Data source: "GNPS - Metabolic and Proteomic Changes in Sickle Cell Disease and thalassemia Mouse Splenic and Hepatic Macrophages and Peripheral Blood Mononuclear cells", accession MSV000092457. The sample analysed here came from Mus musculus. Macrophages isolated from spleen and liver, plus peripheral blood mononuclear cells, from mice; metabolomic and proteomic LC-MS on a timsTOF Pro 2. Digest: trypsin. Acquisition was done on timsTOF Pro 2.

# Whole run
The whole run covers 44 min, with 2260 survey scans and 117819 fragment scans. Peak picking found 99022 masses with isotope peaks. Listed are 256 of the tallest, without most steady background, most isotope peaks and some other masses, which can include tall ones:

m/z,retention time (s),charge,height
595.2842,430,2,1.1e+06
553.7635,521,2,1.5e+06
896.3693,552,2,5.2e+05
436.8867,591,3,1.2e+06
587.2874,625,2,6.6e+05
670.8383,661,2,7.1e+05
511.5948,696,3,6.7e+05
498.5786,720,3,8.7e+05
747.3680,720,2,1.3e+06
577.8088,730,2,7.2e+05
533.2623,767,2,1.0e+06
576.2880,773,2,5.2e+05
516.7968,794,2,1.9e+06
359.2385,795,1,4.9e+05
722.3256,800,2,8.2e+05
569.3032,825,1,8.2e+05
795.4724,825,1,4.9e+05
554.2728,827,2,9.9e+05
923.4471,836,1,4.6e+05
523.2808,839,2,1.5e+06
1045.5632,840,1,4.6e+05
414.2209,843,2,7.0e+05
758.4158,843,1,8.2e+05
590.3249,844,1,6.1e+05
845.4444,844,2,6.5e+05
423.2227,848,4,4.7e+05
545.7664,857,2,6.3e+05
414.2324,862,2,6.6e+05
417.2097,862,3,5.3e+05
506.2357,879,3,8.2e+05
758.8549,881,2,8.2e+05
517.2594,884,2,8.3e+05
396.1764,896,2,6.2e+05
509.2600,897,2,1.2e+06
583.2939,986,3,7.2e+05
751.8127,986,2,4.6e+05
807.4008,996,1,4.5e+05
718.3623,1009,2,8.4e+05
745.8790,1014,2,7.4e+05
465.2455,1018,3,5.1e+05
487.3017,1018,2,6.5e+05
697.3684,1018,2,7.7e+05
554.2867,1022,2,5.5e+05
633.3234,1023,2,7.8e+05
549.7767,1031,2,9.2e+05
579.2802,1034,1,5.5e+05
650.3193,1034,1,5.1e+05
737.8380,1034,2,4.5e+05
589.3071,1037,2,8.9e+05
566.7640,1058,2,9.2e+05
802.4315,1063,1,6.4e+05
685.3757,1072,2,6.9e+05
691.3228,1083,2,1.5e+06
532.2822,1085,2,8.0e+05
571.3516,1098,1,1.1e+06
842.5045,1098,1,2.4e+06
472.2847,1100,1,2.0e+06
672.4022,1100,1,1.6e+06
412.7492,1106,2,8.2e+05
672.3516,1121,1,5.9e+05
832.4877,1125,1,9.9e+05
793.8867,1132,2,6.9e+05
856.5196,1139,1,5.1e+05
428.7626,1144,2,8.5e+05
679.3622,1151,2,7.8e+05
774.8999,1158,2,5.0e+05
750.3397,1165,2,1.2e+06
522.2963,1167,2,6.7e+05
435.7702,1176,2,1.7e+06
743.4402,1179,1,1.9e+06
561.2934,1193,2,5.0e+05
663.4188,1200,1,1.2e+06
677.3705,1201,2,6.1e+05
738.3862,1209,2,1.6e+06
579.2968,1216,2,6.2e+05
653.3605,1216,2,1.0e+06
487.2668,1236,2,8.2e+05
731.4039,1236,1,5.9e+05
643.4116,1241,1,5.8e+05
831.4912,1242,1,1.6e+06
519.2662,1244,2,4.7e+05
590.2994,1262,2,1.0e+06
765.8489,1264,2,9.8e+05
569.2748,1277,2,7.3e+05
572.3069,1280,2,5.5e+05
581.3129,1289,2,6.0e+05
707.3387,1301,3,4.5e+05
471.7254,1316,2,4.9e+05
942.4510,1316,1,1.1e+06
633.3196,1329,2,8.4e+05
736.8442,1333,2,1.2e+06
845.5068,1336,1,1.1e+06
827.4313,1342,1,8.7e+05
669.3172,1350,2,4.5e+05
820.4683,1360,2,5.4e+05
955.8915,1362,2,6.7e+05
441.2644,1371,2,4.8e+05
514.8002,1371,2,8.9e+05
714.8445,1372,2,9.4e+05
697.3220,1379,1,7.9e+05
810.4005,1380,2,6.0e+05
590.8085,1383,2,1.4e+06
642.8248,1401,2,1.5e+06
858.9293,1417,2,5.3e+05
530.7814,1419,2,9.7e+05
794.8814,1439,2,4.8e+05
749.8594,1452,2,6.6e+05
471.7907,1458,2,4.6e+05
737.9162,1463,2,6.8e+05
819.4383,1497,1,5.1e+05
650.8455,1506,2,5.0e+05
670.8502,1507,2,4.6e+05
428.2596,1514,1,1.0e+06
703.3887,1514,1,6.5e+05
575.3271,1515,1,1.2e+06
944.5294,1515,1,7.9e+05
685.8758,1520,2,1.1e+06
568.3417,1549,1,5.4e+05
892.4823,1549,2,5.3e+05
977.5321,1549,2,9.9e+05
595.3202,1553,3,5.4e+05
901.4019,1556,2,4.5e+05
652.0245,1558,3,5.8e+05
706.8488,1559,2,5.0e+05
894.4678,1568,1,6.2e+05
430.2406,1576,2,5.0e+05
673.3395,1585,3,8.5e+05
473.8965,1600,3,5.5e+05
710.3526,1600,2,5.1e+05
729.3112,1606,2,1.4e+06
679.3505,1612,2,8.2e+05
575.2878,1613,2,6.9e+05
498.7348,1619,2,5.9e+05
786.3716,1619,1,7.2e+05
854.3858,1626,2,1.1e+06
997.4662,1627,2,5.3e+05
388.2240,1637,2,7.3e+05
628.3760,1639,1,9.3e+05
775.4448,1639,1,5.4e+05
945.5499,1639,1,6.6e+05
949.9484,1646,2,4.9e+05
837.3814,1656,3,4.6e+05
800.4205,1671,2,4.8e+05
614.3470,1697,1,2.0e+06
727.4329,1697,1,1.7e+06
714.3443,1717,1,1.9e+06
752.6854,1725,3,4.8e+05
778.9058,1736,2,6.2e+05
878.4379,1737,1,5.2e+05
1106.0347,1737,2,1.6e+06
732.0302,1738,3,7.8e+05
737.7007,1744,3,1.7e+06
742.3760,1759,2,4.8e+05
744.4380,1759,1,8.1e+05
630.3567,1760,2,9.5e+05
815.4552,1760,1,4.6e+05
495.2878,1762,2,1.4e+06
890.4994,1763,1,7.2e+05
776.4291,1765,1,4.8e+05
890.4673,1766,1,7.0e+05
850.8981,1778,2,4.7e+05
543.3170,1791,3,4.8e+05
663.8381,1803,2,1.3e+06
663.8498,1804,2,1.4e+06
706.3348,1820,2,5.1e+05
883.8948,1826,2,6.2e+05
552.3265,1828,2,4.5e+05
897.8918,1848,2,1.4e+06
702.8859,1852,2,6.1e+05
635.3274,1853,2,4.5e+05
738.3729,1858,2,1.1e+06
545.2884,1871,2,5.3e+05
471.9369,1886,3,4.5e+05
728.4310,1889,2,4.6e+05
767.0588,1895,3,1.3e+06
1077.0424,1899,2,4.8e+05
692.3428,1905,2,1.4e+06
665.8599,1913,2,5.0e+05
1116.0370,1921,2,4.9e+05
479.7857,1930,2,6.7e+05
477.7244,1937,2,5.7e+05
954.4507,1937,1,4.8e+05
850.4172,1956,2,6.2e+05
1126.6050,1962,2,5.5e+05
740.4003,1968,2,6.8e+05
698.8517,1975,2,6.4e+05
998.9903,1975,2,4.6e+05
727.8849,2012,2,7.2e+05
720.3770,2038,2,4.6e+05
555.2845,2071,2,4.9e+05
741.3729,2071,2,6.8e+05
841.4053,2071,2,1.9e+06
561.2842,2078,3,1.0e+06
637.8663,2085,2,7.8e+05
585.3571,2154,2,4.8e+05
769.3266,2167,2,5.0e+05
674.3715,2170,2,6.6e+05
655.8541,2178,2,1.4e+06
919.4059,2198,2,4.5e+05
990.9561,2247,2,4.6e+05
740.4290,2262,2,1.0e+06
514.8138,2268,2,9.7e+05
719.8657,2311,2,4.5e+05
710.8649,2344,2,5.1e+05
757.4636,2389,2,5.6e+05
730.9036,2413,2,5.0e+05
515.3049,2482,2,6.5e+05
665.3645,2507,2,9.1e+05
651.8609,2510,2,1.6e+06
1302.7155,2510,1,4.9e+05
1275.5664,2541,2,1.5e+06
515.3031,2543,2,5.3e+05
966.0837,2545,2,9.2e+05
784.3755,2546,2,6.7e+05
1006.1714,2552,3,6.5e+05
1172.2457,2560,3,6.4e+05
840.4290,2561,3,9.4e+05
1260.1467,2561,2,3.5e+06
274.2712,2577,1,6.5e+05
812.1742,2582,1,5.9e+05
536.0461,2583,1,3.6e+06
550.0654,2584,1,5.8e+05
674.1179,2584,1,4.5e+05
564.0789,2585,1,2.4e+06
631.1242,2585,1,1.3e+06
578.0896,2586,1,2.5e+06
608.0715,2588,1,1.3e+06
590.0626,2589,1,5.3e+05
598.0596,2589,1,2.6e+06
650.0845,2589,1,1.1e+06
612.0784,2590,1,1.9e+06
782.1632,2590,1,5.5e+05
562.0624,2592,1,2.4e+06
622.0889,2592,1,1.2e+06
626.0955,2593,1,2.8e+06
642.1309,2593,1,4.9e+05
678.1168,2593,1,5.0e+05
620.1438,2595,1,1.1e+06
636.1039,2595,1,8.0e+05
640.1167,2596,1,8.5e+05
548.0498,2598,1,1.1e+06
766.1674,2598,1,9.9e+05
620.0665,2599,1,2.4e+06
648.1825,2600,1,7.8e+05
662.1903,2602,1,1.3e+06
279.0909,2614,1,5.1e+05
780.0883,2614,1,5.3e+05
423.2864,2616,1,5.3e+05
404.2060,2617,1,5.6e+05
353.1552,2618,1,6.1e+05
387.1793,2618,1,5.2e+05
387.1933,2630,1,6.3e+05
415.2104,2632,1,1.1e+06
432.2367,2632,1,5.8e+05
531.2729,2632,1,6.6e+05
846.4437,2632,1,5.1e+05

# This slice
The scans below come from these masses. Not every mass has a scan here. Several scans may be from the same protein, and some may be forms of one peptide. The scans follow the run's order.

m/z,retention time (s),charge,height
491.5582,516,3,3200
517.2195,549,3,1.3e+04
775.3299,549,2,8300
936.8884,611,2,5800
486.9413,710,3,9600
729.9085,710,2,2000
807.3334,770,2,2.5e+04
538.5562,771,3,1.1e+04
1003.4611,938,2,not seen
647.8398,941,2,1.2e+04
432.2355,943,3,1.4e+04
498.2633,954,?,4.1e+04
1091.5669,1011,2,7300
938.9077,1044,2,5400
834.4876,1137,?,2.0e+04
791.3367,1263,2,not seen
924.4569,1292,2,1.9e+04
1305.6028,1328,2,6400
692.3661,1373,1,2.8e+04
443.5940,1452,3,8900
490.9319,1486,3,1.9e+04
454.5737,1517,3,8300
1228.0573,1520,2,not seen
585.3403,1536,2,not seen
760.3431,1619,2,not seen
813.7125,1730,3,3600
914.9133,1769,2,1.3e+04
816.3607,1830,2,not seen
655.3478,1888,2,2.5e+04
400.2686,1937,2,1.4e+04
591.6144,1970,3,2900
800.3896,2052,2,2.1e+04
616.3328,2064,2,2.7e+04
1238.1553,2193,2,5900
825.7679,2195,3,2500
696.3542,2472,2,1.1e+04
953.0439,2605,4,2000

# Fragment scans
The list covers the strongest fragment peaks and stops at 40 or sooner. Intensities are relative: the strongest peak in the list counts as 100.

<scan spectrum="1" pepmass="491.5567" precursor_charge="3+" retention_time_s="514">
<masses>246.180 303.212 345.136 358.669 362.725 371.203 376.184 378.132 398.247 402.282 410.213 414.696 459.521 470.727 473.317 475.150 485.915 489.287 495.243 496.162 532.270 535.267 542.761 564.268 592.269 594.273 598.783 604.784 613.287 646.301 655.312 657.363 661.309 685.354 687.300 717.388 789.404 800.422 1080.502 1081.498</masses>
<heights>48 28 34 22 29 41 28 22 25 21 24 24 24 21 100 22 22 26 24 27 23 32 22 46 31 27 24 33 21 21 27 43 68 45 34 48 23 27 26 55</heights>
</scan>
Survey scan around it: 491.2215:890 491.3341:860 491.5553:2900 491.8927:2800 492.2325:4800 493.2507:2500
Ranking: {"YTQDTM(+15.99)EDAVKR": 0.99}
Peak labels: y2+ 303.212, internal-TM(+15.99)E 378.132, y3+ 402.282, y4+ 473.317, y10++ 604.784, y11-H2O++ 646.301, y11++ 655.312, y6+ 717.388, y7-CH4SO+ 800.422, y9+ 1080.502

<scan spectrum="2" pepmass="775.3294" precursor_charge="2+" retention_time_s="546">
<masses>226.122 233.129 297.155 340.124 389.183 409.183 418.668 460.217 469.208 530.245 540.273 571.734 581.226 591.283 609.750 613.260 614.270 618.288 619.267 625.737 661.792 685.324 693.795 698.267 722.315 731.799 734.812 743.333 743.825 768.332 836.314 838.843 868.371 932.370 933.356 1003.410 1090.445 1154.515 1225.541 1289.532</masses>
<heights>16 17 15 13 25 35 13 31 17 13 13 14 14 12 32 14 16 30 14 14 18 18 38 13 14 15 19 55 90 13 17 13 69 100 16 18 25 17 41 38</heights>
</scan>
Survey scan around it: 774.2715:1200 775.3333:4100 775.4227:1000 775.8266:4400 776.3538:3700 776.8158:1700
Ranking: {"YPAGASAPHC(+57.02)EM(+15.99)SR": 0.99}
Peak labels: a2+ 233.129, internal-PAGA 297.155, b4+ 389.183, y3+ 409.183, b5+ 460.217, y11++ 609.750, b7+ 618.288, y13++ 693.795, y5+ 698.267, parent-CH4SO++ 743.333, y7-CH4SO+ 868.371, y7+ 932.370, y8+ 1003.410, y9+ 1090.445, y12-CH4SO+ 1225.541, y12+ 1289.532

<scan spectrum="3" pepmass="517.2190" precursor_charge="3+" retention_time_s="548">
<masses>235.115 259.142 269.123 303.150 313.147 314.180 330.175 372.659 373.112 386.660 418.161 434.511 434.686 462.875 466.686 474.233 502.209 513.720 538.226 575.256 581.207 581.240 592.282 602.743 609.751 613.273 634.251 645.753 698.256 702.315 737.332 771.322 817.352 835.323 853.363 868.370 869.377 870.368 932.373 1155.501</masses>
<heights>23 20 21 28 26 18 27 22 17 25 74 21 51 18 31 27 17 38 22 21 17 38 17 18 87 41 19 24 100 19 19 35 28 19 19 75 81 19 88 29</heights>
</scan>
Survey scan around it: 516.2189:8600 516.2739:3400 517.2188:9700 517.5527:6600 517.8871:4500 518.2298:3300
The same neutral mass as scan 2, in a different charge state and at about the same time. Recurring here: that scan's y5+, y7+ and y11++.
Ranking: {"YPAGASAPHC(+57.02)EM(+15.99)SR": 0.99}
Peak labels: y6++ 418.161, y7-CH4SO++ 434.686, y7++ 466.686, y8++ 502.209, y4+ 538.226, y10++ 581.240, y11++ 609.751, y5+ 698.256, y6-CH4SO+ 771.322, y6+ 835.323, y7-CH4SO+ 868.370, y7-CH4SO+ iso1 869.377, y7+ 932.373

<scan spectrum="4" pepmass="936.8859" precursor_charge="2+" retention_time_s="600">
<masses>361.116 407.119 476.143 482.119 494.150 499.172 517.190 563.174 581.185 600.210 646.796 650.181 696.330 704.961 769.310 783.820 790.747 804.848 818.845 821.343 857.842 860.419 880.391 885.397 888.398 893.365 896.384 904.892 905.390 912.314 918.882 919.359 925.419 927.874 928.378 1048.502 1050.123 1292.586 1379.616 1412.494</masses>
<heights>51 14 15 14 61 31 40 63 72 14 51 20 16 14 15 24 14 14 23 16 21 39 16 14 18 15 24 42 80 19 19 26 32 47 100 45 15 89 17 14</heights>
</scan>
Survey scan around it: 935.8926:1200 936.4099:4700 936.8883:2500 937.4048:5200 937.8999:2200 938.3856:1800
Ranking: {"SGSM(+15.99)DSPM(+15.99)STENNSQLR": 0.90}
Peak labels: b4-H2O+ 361.116, internal-GSM(+15.99)D 407.119, b5-H2O+ 476.143, b5+ 494.150, b6-CH4SO+ 517.190, b6-H2O+ 563.174, b6+ 581.185, y11++ 646.796, y14++ 821.343, y7+ 860.419, y16++ 893.365, parent-CH4SO++ 904.892, parent-CH4SO++ iso1 905.390, parent-H2O++ 927.874, parent-NH3++ 928.378, y9+ 1048.502, y11+ 1292.586, y12+ 1379.616

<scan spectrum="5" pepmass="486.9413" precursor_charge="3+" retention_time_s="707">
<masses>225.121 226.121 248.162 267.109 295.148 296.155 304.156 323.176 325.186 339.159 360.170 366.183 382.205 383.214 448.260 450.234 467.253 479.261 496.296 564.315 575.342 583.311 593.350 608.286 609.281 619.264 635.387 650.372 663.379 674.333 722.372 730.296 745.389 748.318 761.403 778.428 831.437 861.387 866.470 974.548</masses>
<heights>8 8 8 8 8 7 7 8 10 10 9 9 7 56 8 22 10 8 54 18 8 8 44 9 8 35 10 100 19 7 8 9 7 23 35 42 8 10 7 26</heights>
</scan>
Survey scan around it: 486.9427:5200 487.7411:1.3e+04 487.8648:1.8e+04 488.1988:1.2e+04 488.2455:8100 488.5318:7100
Ranking: {"ELNKPVQGPLAHR": 0.99}
Peak labels: b2-H2O+ 225.121, y2-NH3+ 295.148, internal-PVQ 325.186, y3-NH3+ 366.183, internal-PVQG 382.205, y3+ 383.214, y9-NH3++ 479.261, y4+ 496.296, b5-H2O+ 564.315, y5+ 593.350, y6+ 650.372, b6-H2O+ 663.379, y7-NH3+ 761.403, y7+ 778.428, b8+ 866.470, y9+ 974.548

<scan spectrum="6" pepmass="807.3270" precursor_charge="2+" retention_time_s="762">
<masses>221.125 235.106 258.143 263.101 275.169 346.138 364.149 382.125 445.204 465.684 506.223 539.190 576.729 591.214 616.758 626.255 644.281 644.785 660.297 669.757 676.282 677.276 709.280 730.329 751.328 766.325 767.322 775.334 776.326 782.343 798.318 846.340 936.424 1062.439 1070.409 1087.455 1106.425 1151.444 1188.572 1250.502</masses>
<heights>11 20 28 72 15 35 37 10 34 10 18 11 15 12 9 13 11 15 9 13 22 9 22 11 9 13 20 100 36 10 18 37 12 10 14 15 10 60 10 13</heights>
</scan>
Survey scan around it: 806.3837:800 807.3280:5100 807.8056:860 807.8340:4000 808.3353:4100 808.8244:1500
Ranking: {"DFTVSAM(+15.99)HGDM(+15.99)DQK": 0.90}
Peak labels: a2+ 235.106, y2-NH3+ 258.143, b2+ 263.101, y2+ 275.169, b3-H2O+ 346.138, b3+ 364.149, b4-H2O+ 445.204, y11-H2O++ 616.758, y12-CH4SO++ 644.281, y12-CH4SO++ iso1 644.785, y12++ 676.282, y6+ 709.280, parent-CH4SO++ 775.334, y7-CH4SO+ 782.343, parent-H2O++ 798.318, y7+ 846.340, y10+ 1151.444, y11+ 1250.502

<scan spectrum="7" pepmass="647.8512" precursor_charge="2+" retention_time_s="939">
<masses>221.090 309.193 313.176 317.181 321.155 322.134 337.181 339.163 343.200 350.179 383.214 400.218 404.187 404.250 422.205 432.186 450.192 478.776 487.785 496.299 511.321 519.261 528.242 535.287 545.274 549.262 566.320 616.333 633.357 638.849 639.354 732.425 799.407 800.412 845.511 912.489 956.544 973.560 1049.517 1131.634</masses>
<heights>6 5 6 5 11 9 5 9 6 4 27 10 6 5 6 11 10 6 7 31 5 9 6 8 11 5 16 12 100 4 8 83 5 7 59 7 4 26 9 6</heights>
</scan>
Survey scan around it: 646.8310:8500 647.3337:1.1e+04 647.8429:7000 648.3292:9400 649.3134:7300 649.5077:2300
Ranking: {"YGTQLVHLAHR": 0.99}
Peak labels: b2+ 221.090, y5++ 317.181, b3+ 322.134, y3+ 383.214, internal-GTQL 400.218, a4+ 422.205, b4-H2O+ 432.186, b4+ 450.192, y8-NH3++ 478.776, y4+ 496.299, b5-H2O+ 545.274, y10++ 566.320, y5-NH3+ 616.333, y5+ 633.357, parent-H2O++ 638.849, y6+ 732.425, b7+ 799.407, y7+ 845.511, b8+ 912.489, y8-NH3+ 956.544, y8+ 973.560, y10+ 1131.634

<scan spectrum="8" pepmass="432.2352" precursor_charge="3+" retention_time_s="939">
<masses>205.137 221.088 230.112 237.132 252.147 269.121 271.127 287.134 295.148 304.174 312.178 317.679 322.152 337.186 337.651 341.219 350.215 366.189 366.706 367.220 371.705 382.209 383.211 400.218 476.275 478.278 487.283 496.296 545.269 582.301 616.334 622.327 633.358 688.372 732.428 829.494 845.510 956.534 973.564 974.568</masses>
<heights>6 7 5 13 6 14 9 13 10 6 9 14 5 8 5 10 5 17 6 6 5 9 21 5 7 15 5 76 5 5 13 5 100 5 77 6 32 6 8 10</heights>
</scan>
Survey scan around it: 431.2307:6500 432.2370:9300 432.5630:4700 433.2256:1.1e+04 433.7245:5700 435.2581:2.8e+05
Same neutral mass as scan 7, at another charge and at about the same time. Recurring here: that scan's b2+, y3+, y4+, y5+, y6+, y7+ and y8+.
Ranking: {"YGTQLVHLAHR": 0.99}
Peak labels: b2+ 221.088, internal-TQ 230.112, internal-VH 237.132, internal-GTQ-H2O 269.121, internal-GTQ 287.134, y2-NH3+ 295.148, y2+ 312.178, internal-QLV 341.219, internal-LVH 350.215, y3-NH3+ 366.189, y3+ 383.211, internal-GTQL 400.218, internal-QLVH 478.278, y8++ 487.283, y4+ 496.296, b5-H2O+ 545.269, y5-NH3+ 616.334, y5+ 633.358, y6+ 732.428, y7+ 845.510, y8-NH3+ 956.534, y8+ 973.564, y8+ iso1 974.568

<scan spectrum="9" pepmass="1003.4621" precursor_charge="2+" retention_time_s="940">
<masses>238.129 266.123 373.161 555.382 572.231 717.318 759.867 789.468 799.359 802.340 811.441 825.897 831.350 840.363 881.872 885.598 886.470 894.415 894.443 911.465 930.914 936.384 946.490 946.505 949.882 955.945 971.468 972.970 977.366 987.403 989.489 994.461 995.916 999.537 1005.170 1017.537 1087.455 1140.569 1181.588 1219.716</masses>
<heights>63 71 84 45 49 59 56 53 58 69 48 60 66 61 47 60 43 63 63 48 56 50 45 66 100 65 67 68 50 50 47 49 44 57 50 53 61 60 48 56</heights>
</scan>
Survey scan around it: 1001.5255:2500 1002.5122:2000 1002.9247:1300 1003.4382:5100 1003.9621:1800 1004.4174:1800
Ranking: {"AMHQSQTM(+15.99)EGC(+57.02)SSPIVVK": 0.45, "AM(+15.99)HQSQTMEGC(+57.02)SSPIVVK": 0.15, "another sequence or form": 0.40}
Same sequence; the site is what is uncertain.
Peak labels, taking the likeliest candidate: y5+ 555.382, b15++ 831.350, y9+ 946.505, parent-CH4SO++ 971.468, parent-H2O++ 994.461

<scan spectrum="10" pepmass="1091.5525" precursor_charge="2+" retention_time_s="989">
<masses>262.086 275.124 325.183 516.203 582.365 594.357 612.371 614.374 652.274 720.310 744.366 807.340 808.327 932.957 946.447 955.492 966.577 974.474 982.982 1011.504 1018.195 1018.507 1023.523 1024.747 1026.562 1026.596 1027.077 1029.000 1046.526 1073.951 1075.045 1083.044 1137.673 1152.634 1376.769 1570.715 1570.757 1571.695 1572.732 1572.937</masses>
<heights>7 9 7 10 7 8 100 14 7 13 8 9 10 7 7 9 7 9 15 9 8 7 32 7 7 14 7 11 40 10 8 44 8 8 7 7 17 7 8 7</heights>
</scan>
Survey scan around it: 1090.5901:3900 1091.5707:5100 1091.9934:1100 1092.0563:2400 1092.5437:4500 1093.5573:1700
Ranking: {"HHSDGSVSQSGHLQLPPVTAK": 0.90}
Peak labels: b2+ 275.124, b5-H2O+ 516.203, y6-H2O+ 594.357, y6+ 612.371, b7+ 720.310, b8+ 807.340, b19-NH3++ 974.474, b19++ 982.982, b20++ 1018.507, parent-NH3++ 1083.044, b15+ 1570.715

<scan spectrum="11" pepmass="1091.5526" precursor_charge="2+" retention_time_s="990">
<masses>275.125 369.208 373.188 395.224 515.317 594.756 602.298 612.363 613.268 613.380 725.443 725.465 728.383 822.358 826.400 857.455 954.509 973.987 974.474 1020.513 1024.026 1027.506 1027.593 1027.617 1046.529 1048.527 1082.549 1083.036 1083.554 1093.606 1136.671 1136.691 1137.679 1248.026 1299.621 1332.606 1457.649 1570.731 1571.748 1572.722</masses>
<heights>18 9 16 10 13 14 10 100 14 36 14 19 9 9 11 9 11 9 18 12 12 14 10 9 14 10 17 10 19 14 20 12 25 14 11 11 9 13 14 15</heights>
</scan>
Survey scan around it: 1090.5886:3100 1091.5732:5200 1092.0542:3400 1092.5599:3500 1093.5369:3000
Same precursor as scan 10 and at about the same time. Recurring here: scan 10's b2+, b15+ and y6+.
Ranking: {"HHSDGSVSQSGHLQLPPVTAK": 0.60, "another sequence or form": 0.40}
Peak labels: b2+ 275.125, y5+ 515.317, y6+ 612.363, y7+ 725.465, b19-H2O++ 973.987, b19-NH3++ 974.474, parent-H2O++ 1082.549, parent-NH3++ 1083.036, b14+ 1457.649, b15+ 1570.731, b15+ iso1 1571.748

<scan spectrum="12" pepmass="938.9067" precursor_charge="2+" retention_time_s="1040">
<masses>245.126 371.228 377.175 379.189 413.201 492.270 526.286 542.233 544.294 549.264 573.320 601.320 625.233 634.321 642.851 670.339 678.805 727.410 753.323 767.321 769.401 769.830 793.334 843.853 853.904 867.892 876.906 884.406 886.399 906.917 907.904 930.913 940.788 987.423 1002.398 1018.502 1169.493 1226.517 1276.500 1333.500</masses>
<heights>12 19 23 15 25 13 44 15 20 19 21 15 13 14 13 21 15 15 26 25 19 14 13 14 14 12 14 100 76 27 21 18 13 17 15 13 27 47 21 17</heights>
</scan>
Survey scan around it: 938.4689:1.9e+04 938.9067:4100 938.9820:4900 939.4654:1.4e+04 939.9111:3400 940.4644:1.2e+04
Ranking: {"ITESIGC(+57.02)VM(+31.99)TGM(+15.99)TADSR": 0.40, "another sequence or form": 0.60}
Peak labels: y2-NH3+ 245.126, y3+ 377.175, b4-H2O+ 413.201, b5-H2O+ 526.286, b5+ 544.294, y5+ 549.264, b6+ 601.320, y7+ 753.323, y14++ 767.321, y11+ 1276.500, y12+ 1333.500

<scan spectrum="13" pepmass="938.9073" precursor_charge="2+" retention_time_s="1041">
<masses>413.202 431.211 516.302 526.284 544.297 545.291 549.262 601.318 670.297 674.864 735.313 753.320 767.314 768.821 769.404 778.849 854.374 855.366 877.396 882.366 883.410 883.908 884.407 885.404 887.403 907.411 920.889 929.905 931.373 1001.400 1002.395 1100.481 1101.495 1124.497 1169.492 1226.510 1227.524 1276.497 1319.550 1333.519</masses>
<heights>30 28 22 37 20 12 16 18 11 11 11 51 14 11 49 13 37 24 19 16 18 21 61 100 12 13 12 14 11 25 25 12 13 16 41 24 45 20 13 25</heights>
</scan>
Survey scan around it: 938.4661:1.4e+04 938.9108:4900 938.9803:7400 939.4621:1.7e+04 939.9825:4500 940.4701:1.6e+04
Ranking: {"ITESIGC(+57.02)VM(+31.99)TGM(+15.99)TADSR": 0.90}
Peak labels: b4-H2O+ 413.202, b4+ 431.211, a5+ 516.302, b5-H2O+ 526.284, b5+ 544.297, y5+ 549.262, b6+ 601.318, y7-H2O+ 735.313, y7+ 753.320, y14++ 767.314, y8+ 854.374, y16++ 882.366, parent-H2O++ 929.905, b10+ 1124.497, y11+ 1276.497, y12+ 1333.519

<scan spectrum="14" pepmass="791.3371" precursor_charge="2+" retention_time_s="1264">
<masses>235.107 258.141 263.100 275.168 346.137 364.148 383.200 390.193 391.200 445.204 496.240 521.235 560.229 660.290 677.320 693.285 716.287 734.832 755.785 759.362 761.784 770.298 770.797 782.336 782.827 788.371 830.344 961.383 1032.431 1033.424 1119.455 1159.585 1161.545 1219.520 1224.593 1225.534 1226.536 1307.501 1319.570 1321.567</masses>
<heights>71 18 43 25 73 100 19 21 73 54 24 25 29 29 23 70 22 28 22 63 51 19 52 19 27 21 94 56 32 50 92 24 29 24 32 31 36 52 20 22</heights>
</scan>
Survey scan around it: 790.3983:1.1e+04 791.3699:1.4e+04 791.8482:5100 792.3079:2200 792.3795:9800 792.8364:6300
Against scan 6, this peptide measures about 31.98 Da lighter. The peaks in common include that scan's b2+, b3+ and y2+. Shifted by that mass, divided by the ion's charge: that scan's y10+ to 1119.455, y12++ to 660.290.
Ranking: {"DFTVSAMHGDMDQK": 0.99}
Peak labels: a2+ 235.107, y2-NH3+ 258.141, b2+ 263.100, y2+ 275.168, b3-H2O+ 346.137, b3+ 364.148, y3+ 390.193, b8++ 445.204, y4+ 521.235, y10++ 560.229, y12++ 660.290, y6+ 693.285, parent-H2O++ 782.336, parent-NH3++ 782.827, y7+ 830.344, y8+ 961.383, y9+ 1032.431, y10+ 1119.455, b12+ 1307.501, y12+ 1319.570

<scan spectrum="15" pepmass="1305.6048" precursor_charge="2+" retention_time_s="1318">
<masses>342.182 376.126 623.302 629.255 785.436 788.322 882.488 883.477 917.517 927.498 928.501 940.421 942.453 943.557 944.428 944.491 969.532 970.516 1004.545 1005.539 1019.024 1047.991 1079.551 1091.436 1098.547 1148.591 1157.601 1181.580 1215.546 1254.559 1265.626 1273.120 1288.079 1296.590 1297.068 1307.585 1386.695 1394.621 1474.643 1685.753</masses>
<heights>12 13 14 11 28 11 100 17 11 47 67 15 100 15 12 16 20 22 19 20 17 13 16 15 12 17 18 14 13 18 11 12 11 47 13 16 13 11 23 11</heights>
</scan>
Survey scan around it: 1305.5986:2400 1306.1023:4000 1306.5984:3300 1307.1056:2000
Ranking: {"ALSEDSGQTSDSSTSSTSPPADIELK": 0.60, "another sequence or form": 0.40}
Peak labels: internal-PPADIE 623.302, y7+ 785.436, y8+ 882.488, y9+ 969.532, y21++ 1047.991, b11+ 1091.436, y11+ 1157.601, parent-H2O++ 1296.590, parent-NH3++ 1297.068

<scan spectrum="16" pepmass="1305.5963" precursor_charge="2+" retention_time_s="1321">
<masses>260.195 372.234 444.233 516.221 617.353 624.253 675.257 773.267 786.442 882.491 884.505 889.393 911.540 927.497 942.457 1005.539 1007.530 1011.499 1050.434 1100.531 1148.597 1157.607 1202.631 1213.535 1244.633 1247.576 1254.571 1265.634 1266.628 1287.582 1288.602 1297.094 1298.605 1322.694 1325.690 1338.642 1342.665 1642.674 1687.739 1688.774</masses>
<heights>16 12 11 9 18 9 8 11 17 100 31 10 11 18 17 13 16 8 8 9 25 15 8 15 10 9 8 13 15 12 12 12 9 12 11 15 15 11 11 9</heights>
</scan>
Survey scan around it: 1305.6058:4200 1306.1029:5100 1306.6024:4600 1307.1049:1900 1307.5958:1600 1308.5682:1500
Ranking: {"ALSEDSGQTSDSSTSSTSPPADIELK": 0.90}
Peak labels: y2+ 260.195, b5+ 516.221, y5+ 617.353, y8+ 882.491, b9+ 889.393, y11+ 1157.607, y24++ 1213.535, y12+ 1244.633, parent-NH3++ 1297.094

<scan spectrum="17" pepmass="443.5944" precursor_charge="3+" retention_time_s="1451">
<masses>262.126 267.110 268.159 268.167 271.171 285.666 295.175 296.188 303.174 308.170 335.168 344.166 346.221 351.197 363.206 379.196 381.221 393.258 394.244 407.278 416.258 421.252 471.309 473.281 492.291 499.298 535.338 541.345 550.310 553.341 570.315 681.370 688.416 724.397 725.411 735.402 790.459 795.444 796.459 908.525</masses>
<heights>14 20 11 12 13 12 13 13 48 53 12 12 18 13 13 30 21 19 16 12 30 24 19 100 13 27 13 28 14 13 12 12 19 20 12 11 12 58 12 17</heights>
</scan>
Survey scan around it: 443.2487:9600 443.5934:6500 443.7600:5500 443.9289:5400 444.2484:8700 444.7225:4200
Ranking: {"GHLLLAAT(-18.01)PGLAGR": 0.85, "another sequence or form": 0.15}
Peak labels: y6++ 285.666, y3+ 303.174, b3+ 308.170, internal-T(-18.01)PGL 351.197, a4+ 393.258, y4+ 416.258, b4+ 421.252, y5+ 473.281, y8+ 724.397, y9+ 795.444, y10+ 908.525

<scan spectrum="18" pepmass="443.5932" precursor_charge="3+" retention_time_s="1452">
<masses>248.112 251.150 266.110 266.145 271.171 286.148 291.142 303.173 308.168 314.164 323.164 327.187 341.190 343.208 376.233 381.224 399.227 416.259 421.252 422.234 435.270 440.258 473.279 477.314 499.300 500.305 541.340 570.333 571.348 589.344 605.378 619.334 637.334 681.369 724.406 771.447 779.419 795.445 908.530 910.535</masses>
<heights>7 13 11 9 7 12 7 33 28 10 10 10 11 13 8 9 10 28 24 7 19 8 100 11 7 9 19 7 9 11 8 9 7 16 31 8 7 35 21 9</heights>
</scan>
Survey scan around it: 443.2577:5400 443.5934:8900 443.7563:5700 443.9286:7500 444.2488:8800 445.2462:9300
Same precursor as scan 17 and at about the same time. Shared peaks include that scan's b3+, b4+, y3+, y4+, y5+, y8+, y9+ and y10+.
Ranking: {"GHLLLAAT(-18.01)PGLAGR": 0.90}
Peak labels: internal-HL 251.150, y3-NH3+ 286.148, y3+ 303.173, b3+ 308.168, y7++ 327.187, y4-NH3+ 399.227, y4+ 416.259, b4+ 421.252, y5+ 473.279, internal-HLLL 477.314, y6+ 570.333, b6+ 605.378, y8+ 724.406, y9+ 795.445, y10+ 908.530

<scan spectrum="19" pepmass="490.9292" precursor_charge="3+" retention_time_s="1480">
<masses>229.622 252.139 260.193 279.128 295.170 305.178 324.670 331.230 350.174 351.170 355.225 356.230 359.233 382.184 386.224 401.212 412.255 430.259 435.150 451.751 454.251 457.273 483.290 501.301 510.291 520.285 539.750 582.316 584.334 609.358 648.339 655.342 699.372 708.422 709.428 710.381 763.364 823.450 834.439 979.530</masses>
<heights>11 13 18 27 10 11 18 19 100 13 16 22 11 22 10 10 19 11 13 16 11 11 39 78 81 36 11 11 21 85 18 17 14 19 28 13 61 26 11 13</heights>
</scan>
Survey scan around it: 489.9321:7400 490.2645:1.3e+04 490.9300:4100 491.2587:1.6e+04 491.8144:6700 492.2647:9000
Ranking: no confident match

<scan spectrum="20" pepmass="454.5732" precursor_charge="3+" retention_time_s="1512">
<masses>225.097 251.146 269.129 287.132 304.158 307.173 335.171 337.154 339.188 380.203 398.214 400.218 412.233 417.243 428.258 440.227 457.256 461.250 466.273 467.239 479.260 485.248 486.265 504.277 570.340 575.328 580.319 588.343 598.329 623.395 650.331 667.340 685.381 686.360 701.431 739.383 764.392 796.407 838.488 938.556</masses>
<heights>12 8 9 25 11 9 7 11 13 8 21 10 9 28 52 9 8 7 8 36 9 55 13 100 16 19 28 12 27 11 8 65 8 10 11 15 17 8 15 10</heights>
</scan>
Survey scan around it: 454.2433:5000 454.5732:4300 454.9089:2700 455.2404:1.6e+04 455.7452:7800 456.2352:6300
Ranking: {"FIHSLPYSLER": 0.99}
Peak labels: internal-HS 225.097, internal-IH 251.146, y2-NH3+ 287.132, y2+ 304.158, b6-H2O++ 339.188, b3-H2O+ 380.203, b3+ 398.214, y3-NH3+ 400.218, y3+ 417.243, a4+ 457.256, b4-H2O+ 467.239, b4+ 485.248, y4-H2O+ 486.265, y4+ 504.277, a5+ 570.340, b5-H2O+ 580.319, b5+ 598.329, y5+ 667.340, y6+ 764.392

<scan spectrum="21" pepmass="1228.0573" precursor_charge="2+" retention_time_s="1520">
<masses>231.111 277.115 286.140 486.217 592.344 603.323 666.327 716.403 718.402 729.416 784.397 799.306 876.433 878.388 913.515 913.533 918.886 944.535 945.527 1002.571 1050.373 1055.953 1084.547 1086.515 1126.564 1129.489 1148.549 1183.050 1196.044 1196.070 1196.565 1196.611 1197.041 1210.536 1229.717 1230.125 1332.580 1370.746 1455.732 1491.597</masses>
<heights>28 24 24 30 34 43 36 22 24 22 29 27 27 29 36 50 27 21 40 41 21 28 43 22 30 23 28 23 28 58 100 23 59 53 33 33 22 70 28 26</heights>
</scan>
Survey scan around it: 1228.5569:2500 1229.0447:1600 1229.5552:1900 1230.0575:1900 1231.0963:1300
Ranking: {"VVMALGDYM(+15.99)GASC(+57.02)HAC(+57.02)IGGTNVR": 0.35, "VVM(+15.99)ALGDYMGASC(+57.02)HAC(+57.02)IGGTNVR": 0.25, "another sequence or form": 0.40}
Same sequence; the site is what is uncertain.
Peak labels, taking the likeliest candidate: y6+ 603.323, y7+ 716.403, y8+ 876.433, y10+ 1084.547

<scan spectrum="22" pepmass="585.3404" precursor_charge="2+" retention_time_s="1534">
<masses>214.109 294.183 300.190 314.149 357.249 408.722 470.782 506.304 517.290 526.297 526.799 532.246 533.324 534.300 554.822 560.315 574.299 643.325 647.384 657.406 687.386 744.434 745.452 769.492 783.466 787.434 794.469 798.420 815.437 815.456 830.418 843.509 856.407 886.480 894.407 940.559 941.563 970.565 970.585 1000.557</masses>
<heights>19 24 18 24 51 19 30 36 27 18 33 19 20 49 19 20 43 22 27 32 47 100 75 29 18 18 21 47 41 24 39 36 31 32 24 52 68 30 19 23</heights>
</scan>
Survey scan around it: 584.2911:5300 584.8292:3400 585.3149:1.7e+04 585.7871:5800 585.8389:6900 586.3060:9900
Ranking: {"AVLAQLGC(+57.02)PIK": 0.99}
Peak labels: y3+ 357.249, y5+ 574.299, y6+ 687.386, y7-NH3+ 798.420, y7+ 815.437, y8+ 886.480
Probably mixed in: VEPVSHLLFK, 2+, precursor 584.84. Ions: y2+ 294.183, y5+ 657.406, y6+ 744.434, y7+ 843.509, y8+ 940.559

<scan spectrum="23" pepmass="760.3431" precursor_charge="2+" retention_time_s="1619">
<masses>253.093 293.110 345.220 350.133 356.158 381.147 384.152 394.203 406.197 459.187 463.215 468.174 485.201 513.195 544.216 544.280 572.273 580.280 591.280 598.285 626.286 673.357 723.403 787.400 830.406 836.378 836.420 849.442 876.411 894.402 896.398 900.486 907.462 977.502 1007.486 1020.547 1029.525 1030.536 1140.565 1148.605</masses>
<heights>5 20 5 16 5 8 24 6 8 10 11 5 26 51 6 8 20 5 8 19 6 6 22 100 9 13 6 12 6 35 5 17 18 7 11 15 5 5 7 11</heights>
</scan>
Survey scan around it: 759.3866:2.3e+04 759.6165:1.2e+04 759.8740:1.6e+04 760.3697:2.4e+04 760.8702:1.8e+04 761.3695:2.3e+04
Ranking: {"YGYEIPVDM(+31.99)LC(+57.02)K": 0.35, "another sequence or form": 0.65}
Peak labels: internal-GYE 350.133, a3+ 356.158, b3+ 384.152, internal-YEI 406.197, internal-GYEI 463.215, a4+ 485.201, b4+ 513.195, a5+ 598.285, b5+ 626.286, y7+ 894.402, y8+ 1007.486

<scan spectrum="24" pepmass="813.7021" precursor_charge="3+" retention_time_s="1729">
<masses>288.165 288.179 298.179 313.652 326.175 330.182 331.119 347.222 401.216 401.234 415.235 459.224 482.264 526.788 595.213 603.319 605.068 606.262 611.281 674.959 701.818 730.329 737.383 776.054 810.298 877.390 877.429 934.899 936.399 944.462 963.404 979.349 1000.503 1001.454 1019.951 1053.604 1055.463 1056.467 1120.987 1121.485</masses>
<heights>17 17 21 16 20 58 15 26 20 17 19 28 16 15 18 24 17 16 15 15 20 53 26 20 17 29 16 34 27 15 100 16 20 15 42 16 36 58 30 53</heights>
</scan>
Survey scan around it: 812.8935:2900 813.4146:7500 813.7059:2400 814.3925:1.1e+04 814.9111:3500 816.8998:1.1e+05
Ranking: {"VVMALGDYMGASC(+57.02)HAC(+57.02)IGGTNVR": 0.90}
Peak labels: b3+ 330.182, b4+ 401.216, internal-VMAL 415.235, y6+ 603.319, y13++ 701.818, y14++ 730.329, y16++ 877.390, y17++ 934.899, y18++ 963.404, y19++ 1019.951, y20++ 1055.463, y21++ 1120.987, y21++ iso1 1121.485

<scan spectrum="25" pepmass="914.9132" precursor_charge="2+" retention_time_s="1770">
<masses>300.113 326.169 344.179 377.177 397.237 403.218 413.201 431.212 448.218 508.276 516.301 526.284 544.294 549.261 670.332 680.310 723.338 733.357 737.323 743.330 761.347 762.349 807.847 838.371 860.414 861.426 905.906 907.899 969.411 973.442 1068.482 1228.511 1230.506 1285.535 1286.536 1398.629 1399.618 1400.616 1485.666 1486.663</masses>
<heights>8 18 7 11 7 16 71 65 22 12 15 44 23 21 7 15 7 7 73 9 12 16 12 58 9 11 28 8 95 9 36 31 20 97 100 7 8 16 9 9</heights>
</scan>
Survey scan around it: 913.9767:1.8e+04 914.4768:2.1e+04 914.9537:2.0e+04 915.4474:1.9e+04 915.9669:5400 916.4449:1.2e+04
Against scan 13, this peptide measures about 47.99 Da lighter. Shared peaks include that scan's b4+, b5+ and y5+. Moved by the same mass, divided by the ion's charge: that scan's y11+ to 1228.511, y12+ to 1285.535, y14++ to 743.330.
Ranking: {"ITESIGC(+57.02)VMTGMTADSR": 0.99}
Peak labels: b3-H2O+ 326.169, b3+ 344.179, y3+ 377.177, a4+ 403.218, b4-H2O+ 413.201, b4+ 431.212, y4+ 448.218, a5+ 516.301, b5-H2O+ 526.284, b5+ 544.294, y5+ 549.261, y6+ 680.310, a7+ 733.357, y7+ 737.323, y14++ 743.330, b7+ 761.347, y15++ 807.847, y8+ 838.371, b8+ 860.414, parent-H2O++ 905.906, y9+ 969.411, b9-H2O+ 973.442, y10+ 1068.482, y11+ 1228.511, y12+ 1285.535, y12+ iso1 1286.536, y13+ 1398.629, y14+ 1485.666, y14+ iso1 1486.663

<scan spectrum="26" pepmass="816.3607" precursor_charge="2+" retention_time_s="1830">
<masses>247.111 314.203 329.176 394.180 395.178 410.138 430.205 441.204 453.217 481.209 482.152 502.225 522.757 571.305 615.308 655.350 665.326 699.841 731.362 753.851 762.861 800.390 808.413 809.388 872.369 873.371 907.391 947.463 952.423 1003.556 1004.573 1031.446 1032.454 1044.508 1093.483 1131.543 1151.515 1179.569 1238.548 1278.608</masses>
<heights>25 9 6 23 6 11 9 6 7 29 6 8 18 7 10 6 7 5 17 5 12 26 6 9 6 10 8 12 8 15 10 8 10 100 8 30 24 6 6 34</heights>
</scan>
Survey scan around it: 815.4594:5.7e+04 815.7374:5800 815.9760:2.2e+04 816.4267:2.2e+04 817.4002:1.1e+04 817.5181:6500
Ranking: none found

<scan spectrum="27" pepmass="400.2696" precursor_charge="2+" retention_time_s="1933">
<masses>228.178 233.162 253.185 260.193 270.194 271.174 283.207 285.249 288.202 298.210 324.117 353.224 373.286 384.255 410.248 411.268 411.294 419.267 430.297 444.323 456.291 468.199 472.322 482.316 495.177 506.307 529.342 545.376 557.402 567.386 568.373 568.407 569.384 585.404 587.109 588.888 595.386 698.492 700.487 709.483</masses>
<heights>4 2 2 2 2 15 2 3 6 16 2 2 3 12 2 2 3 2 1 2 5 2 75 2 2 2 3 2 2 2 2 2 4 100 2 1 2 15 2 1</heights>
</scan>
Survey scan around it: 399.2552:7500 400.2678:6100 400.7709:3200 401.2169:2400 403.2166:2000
Ranking: {"TLLAILR": 0.70, "another sequence or form": 0.30}
Peak labels: y2-H2O+ 270.194, y2-NH3+ 271.174, y2+ 288.202, y3-NH3+ 384.255, internal-LLAI 411.294, y4+ 472.322, y5-NH3+ 568.373, y5+ 585.404, y6+ 698.492

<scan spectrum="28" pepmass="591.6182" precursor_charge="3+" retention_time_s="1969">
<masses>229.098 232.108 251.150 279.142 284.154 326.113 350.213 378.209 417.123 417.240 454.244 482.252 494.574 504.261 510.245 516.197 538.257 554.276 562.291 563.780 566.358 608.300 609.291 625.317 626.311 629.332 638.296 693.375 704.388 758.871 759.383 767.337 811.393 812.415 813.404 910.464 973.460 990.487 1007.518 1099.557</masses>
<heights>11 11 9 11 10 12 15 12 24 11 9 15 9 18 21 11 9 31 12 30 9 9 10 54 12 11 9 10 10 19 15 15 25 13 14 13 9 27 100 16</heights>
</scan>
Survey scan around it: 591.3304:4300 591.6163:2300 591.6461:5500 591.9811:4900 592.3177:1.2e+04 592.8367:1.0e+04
Ranking: {"C(+39.99)IC(+57.02)VLHPVWAQNHR": 0.75, "another sequence or form": 0.25}
Peak labels: a2+ 229.098, internal-LH 251.150, b3+ 417.123, internal-PVWA 454.244, y8++ 504.261, internal-C(+57.02)VLH 510.245, b4+ 516.197, y4+ 554.276, y5+ 625.317, y10++ 629.332, y12++ 758.871, y6+ 811.393, y7+ 910.464, y8-NH3+ 990.487, y8+ 1007.518

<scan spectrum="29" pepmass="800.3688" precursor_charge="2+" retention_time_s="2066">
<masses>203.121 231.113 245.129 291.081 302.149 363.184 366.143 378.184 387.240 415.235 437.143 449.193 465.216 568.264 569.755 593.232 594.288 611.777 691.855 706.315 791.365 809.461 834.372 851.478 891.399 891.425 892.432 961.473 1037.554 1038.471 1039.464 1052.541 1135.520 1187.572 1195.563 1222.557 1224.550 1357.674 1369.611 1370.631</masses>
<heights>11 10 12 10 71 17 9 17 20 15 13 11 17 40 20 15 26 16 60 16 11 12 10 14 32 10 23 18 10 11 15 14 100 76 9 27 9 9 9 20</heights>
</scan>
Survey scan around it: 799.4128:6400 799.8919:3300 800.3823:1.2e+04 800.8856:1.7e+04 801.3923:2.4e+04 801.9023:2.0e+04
Ranking: {"VMFSPFGQIEEC(+57.02)R": 0.99}
Peak labels: a2+ 203.121, b2+ 231.113, internal-PFG 302.149, b3+ 378.184, b4+ 465.216, y9++ 568.264, y4+ 593.232, y10++ 611.777, y5+ 706.315, parent-H2O++ 791.365, y6+ 834.372, y7+ 891.399, y8+ 1038.471, y9+ 1135.520, y10+ 1222.557, y11+ 1369.611

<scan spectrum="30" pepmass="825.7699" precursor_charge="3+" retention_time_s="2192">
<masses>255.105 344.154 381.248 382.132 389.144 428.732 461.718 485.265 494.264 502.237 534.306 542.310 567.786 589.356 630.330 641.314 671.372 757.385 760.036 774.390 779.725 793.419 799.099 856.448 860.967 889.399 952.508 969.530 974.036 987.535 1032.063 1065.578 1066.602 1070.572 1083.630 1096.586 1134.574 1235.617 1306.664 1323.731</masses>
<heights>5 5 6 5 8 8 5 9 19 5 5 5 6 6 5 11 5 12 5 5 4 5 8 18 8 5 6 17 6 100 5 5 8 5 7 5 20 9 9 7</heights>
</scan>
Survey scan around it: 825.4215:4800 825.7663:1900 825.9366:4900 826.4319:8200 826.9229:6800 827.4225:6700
Ranking: {"LNSNTQVVLLSATM(+15.99)PSDVLEVTK": 0.90}
Peak labels: internal-NTQ 344.154, y9-H2O++ 485.265, y9++ 494.264, y10++ 567.786, y5+ 589.356, internal-PSDVLE 641.314, b7+ 757.385, b8+ 856.448, b9-NH3+ 952.508, b9+ 969.530, y9+ 987.535, b10-NH3+ 1065.578, y10-CH4SO+ 1070.572, y10+ 1134.574, y11+ 1235.617, y12+ 1306.664, b13-H2O+ 1323.731

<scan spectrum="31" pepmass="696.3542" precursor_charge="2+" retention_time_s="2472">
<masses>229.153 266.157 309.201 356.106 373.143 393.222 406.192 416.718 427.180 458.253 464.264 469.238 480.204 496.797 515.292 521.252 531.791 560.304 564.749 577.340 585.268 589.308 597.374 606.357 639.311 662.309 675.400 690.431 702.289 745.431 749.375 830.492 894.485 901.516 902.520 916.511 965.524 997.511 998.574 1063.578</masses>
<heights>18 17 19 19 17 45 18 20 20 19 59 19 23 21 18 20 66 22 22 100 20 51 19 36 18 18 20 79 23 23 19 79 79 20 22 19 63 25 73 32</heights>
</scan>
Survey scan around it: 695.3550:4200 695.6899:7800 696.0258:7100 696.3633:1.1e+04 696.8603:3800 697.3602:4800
Ranking: {"VDDPAGM(+15.99)LLAAFR": 0.99}
Peak labels: y3+ 393.222, b4+ 427.180, y4+ 464.264, b5-H2O+ 480.204, y10++ 531.791, y5+ 577.340, y11++ 589.308, y6+ 690.431, b7+ 702.289, y8-CH4SO+ 830.492, y8+ 894.485, y9+ 965.524, y10-CH4SO+ 998.574

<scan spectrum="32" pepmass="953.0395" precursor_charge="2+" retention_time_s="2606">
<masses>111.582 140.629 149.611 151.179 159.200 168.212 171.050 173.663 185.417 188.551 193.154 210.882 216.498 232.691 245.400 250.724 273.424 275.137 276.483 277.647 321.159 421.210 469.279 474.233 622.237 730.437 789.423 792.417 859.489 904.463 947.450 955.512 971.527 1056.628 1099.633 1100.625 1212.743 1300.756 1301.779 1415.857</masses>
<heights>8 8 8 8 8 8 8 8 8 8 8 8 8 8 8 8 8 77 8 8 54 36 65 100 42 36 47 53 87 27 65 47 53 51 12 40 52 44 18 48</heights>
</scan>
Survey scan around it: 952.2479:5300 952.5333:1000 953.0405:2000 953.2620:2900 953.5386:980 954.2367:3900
Ranking: {"TATFAISILQQ(+0.98)IELDLK": 0.35, "another sequence or form": 0.65}
Peak labels: b4+ 421.210, b5-H2O+ 474.233, y6+ 730.437, y7+ 859.489, y9+ 1100.625, y11+ 1300.756

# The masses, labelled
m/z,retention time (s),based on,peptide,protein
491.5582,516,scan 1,YTQDTM(+15.99)EDAVKR,Vwa5a
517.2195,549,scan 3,YPAGASAPHC(+57.02)EM(+15.99)SR,Tapbp
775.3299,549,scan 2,YPAGASAPHC(+57.02)EM(+15.99)SR,Tapbp
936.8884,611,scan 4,SGSM(+15.99)DSPM(+15.99)STENNSQLR,Vwa5a
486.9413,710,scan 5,ELNKPVQGPLAHR,Vwa5a
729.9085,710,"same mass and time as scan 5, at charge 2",ELNKPVQGPLAHR,Vwa5a
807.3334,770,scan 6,DFTVSAM(+15.99)HGDM(+15.99)DQK,Eif4a1
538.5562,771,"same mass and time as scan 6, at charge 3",DFTVSAM(+15.99)HGDM(+15.99)DQK,Eif4a1
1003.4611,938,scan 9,AMHQSQTM(+15.99)EGC(+57.02)SSPIVVK (only a guess),"Celf2, if the peptide is right"
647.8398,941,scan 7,YGTQLVHLAHR,Mcm7
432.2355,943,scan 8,YGTQLVHLAHR,Mcm7
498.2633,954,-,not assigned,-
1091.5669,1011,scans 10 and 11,HHSDGSVSQSGHLQLPPVTAK,Tapbp
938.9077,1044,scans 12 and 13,ITESIGC(+57.02)VM(+31.99)TGM(+15.99)TADSR,Psma6
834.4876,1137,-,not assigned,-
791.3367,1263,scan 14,DFTVSAMHGDMDQK,Eif4a1
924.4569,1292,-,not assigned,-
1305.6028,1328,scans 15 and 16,ALSEDSGQTSDSSTSSTSPPADIELK,Fpr2
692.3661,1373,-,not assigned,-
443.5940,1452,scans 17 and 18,GHLLLAAT(-18.01)PGLAGR,Tapbp
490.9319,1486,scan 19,not assigned,-
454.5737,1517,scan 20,FIHSLPYSLER,Fpr2
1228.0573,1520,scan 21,VVMALGDYM(+15.99)GASC(+57.02)HAC(+57.02)IGGTNVR (only a guess),"Eif4a1, if the peptide is right"
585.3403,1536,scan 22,AVLAQLGC(+57.02)PIK,Nlrx1
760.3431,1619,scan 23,YGYEIPVDM(+31.99)LC(+57.02)K (only a guess),"Psma6, if the peptide is right"
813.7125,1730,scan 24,VVMALGDYMGASC(+57.02)HAC(+57.02)IGGTNVR,Eif4a1
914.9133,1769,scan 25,ITESIGC(+57.02)VMTGMTADSR,Psma6
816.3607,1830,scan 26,not assigned,-
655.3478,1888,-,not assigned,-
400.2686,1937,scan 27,TLLAILR (uncertain),"Mcm7 (or a close relative), if the peptide is right"
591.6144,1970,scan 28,C(+39.99)IC(+57.02)VLHPVWAQNHR (uncertain),"Fpr2 (or a close relative), if the peptide is right"
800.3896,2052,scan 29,VMFSPFGQIEEC(+57.02)R,Celf2
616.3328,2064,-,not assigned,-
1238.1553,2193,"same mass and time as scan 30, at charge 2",LNSNTQVVLLSATM(+15.99)PSDVLEVTK,Eif4a1
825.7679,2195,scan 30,LNSNTQVVLLSATM(+15.99)PSDVLEVTK,Eif4a1
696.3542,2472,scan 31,VDDPAGM(+15.99)LLAAFR,Tapbp
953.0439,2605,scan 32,TATFAISILQQ(+0.98)IELDLK (only a guess),"Eif4a1, if the peptide is right"

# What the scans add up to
- Scans 1, 4 and 5: 3 peptides of von Willebrand factor A domain-containing protein 5A (Vwa5a, Q99KC8). These scans cover residues 289-305, 345-356 and 594-606 of its 793 residues.
- Scans 2, 3, 10, 17, 18 and 31: 4 peptides of Tapasin (Tapbp, Q9R233). These scans cover residues 71-83, 85-98, 217-230 and 357-377 of its 465 residues. Scan 11 may belong here too.
- Scans 6, 14, 24 and 30: 3 peptides of Eukaryotic initiation factor 4A-I (Eif4a1, P60843). These scans cover residues 119-141, 203-225 and 296-309 of its 406 residues. Scans 21 and 32 may belong here too.
- Scans 16 and 20: 2 peptides of Formyl peptide receptor 2 (Fpr2, O88536). These scans cover residues 313-349 of its 351 residues. Scans 15 and 28 may belong here too.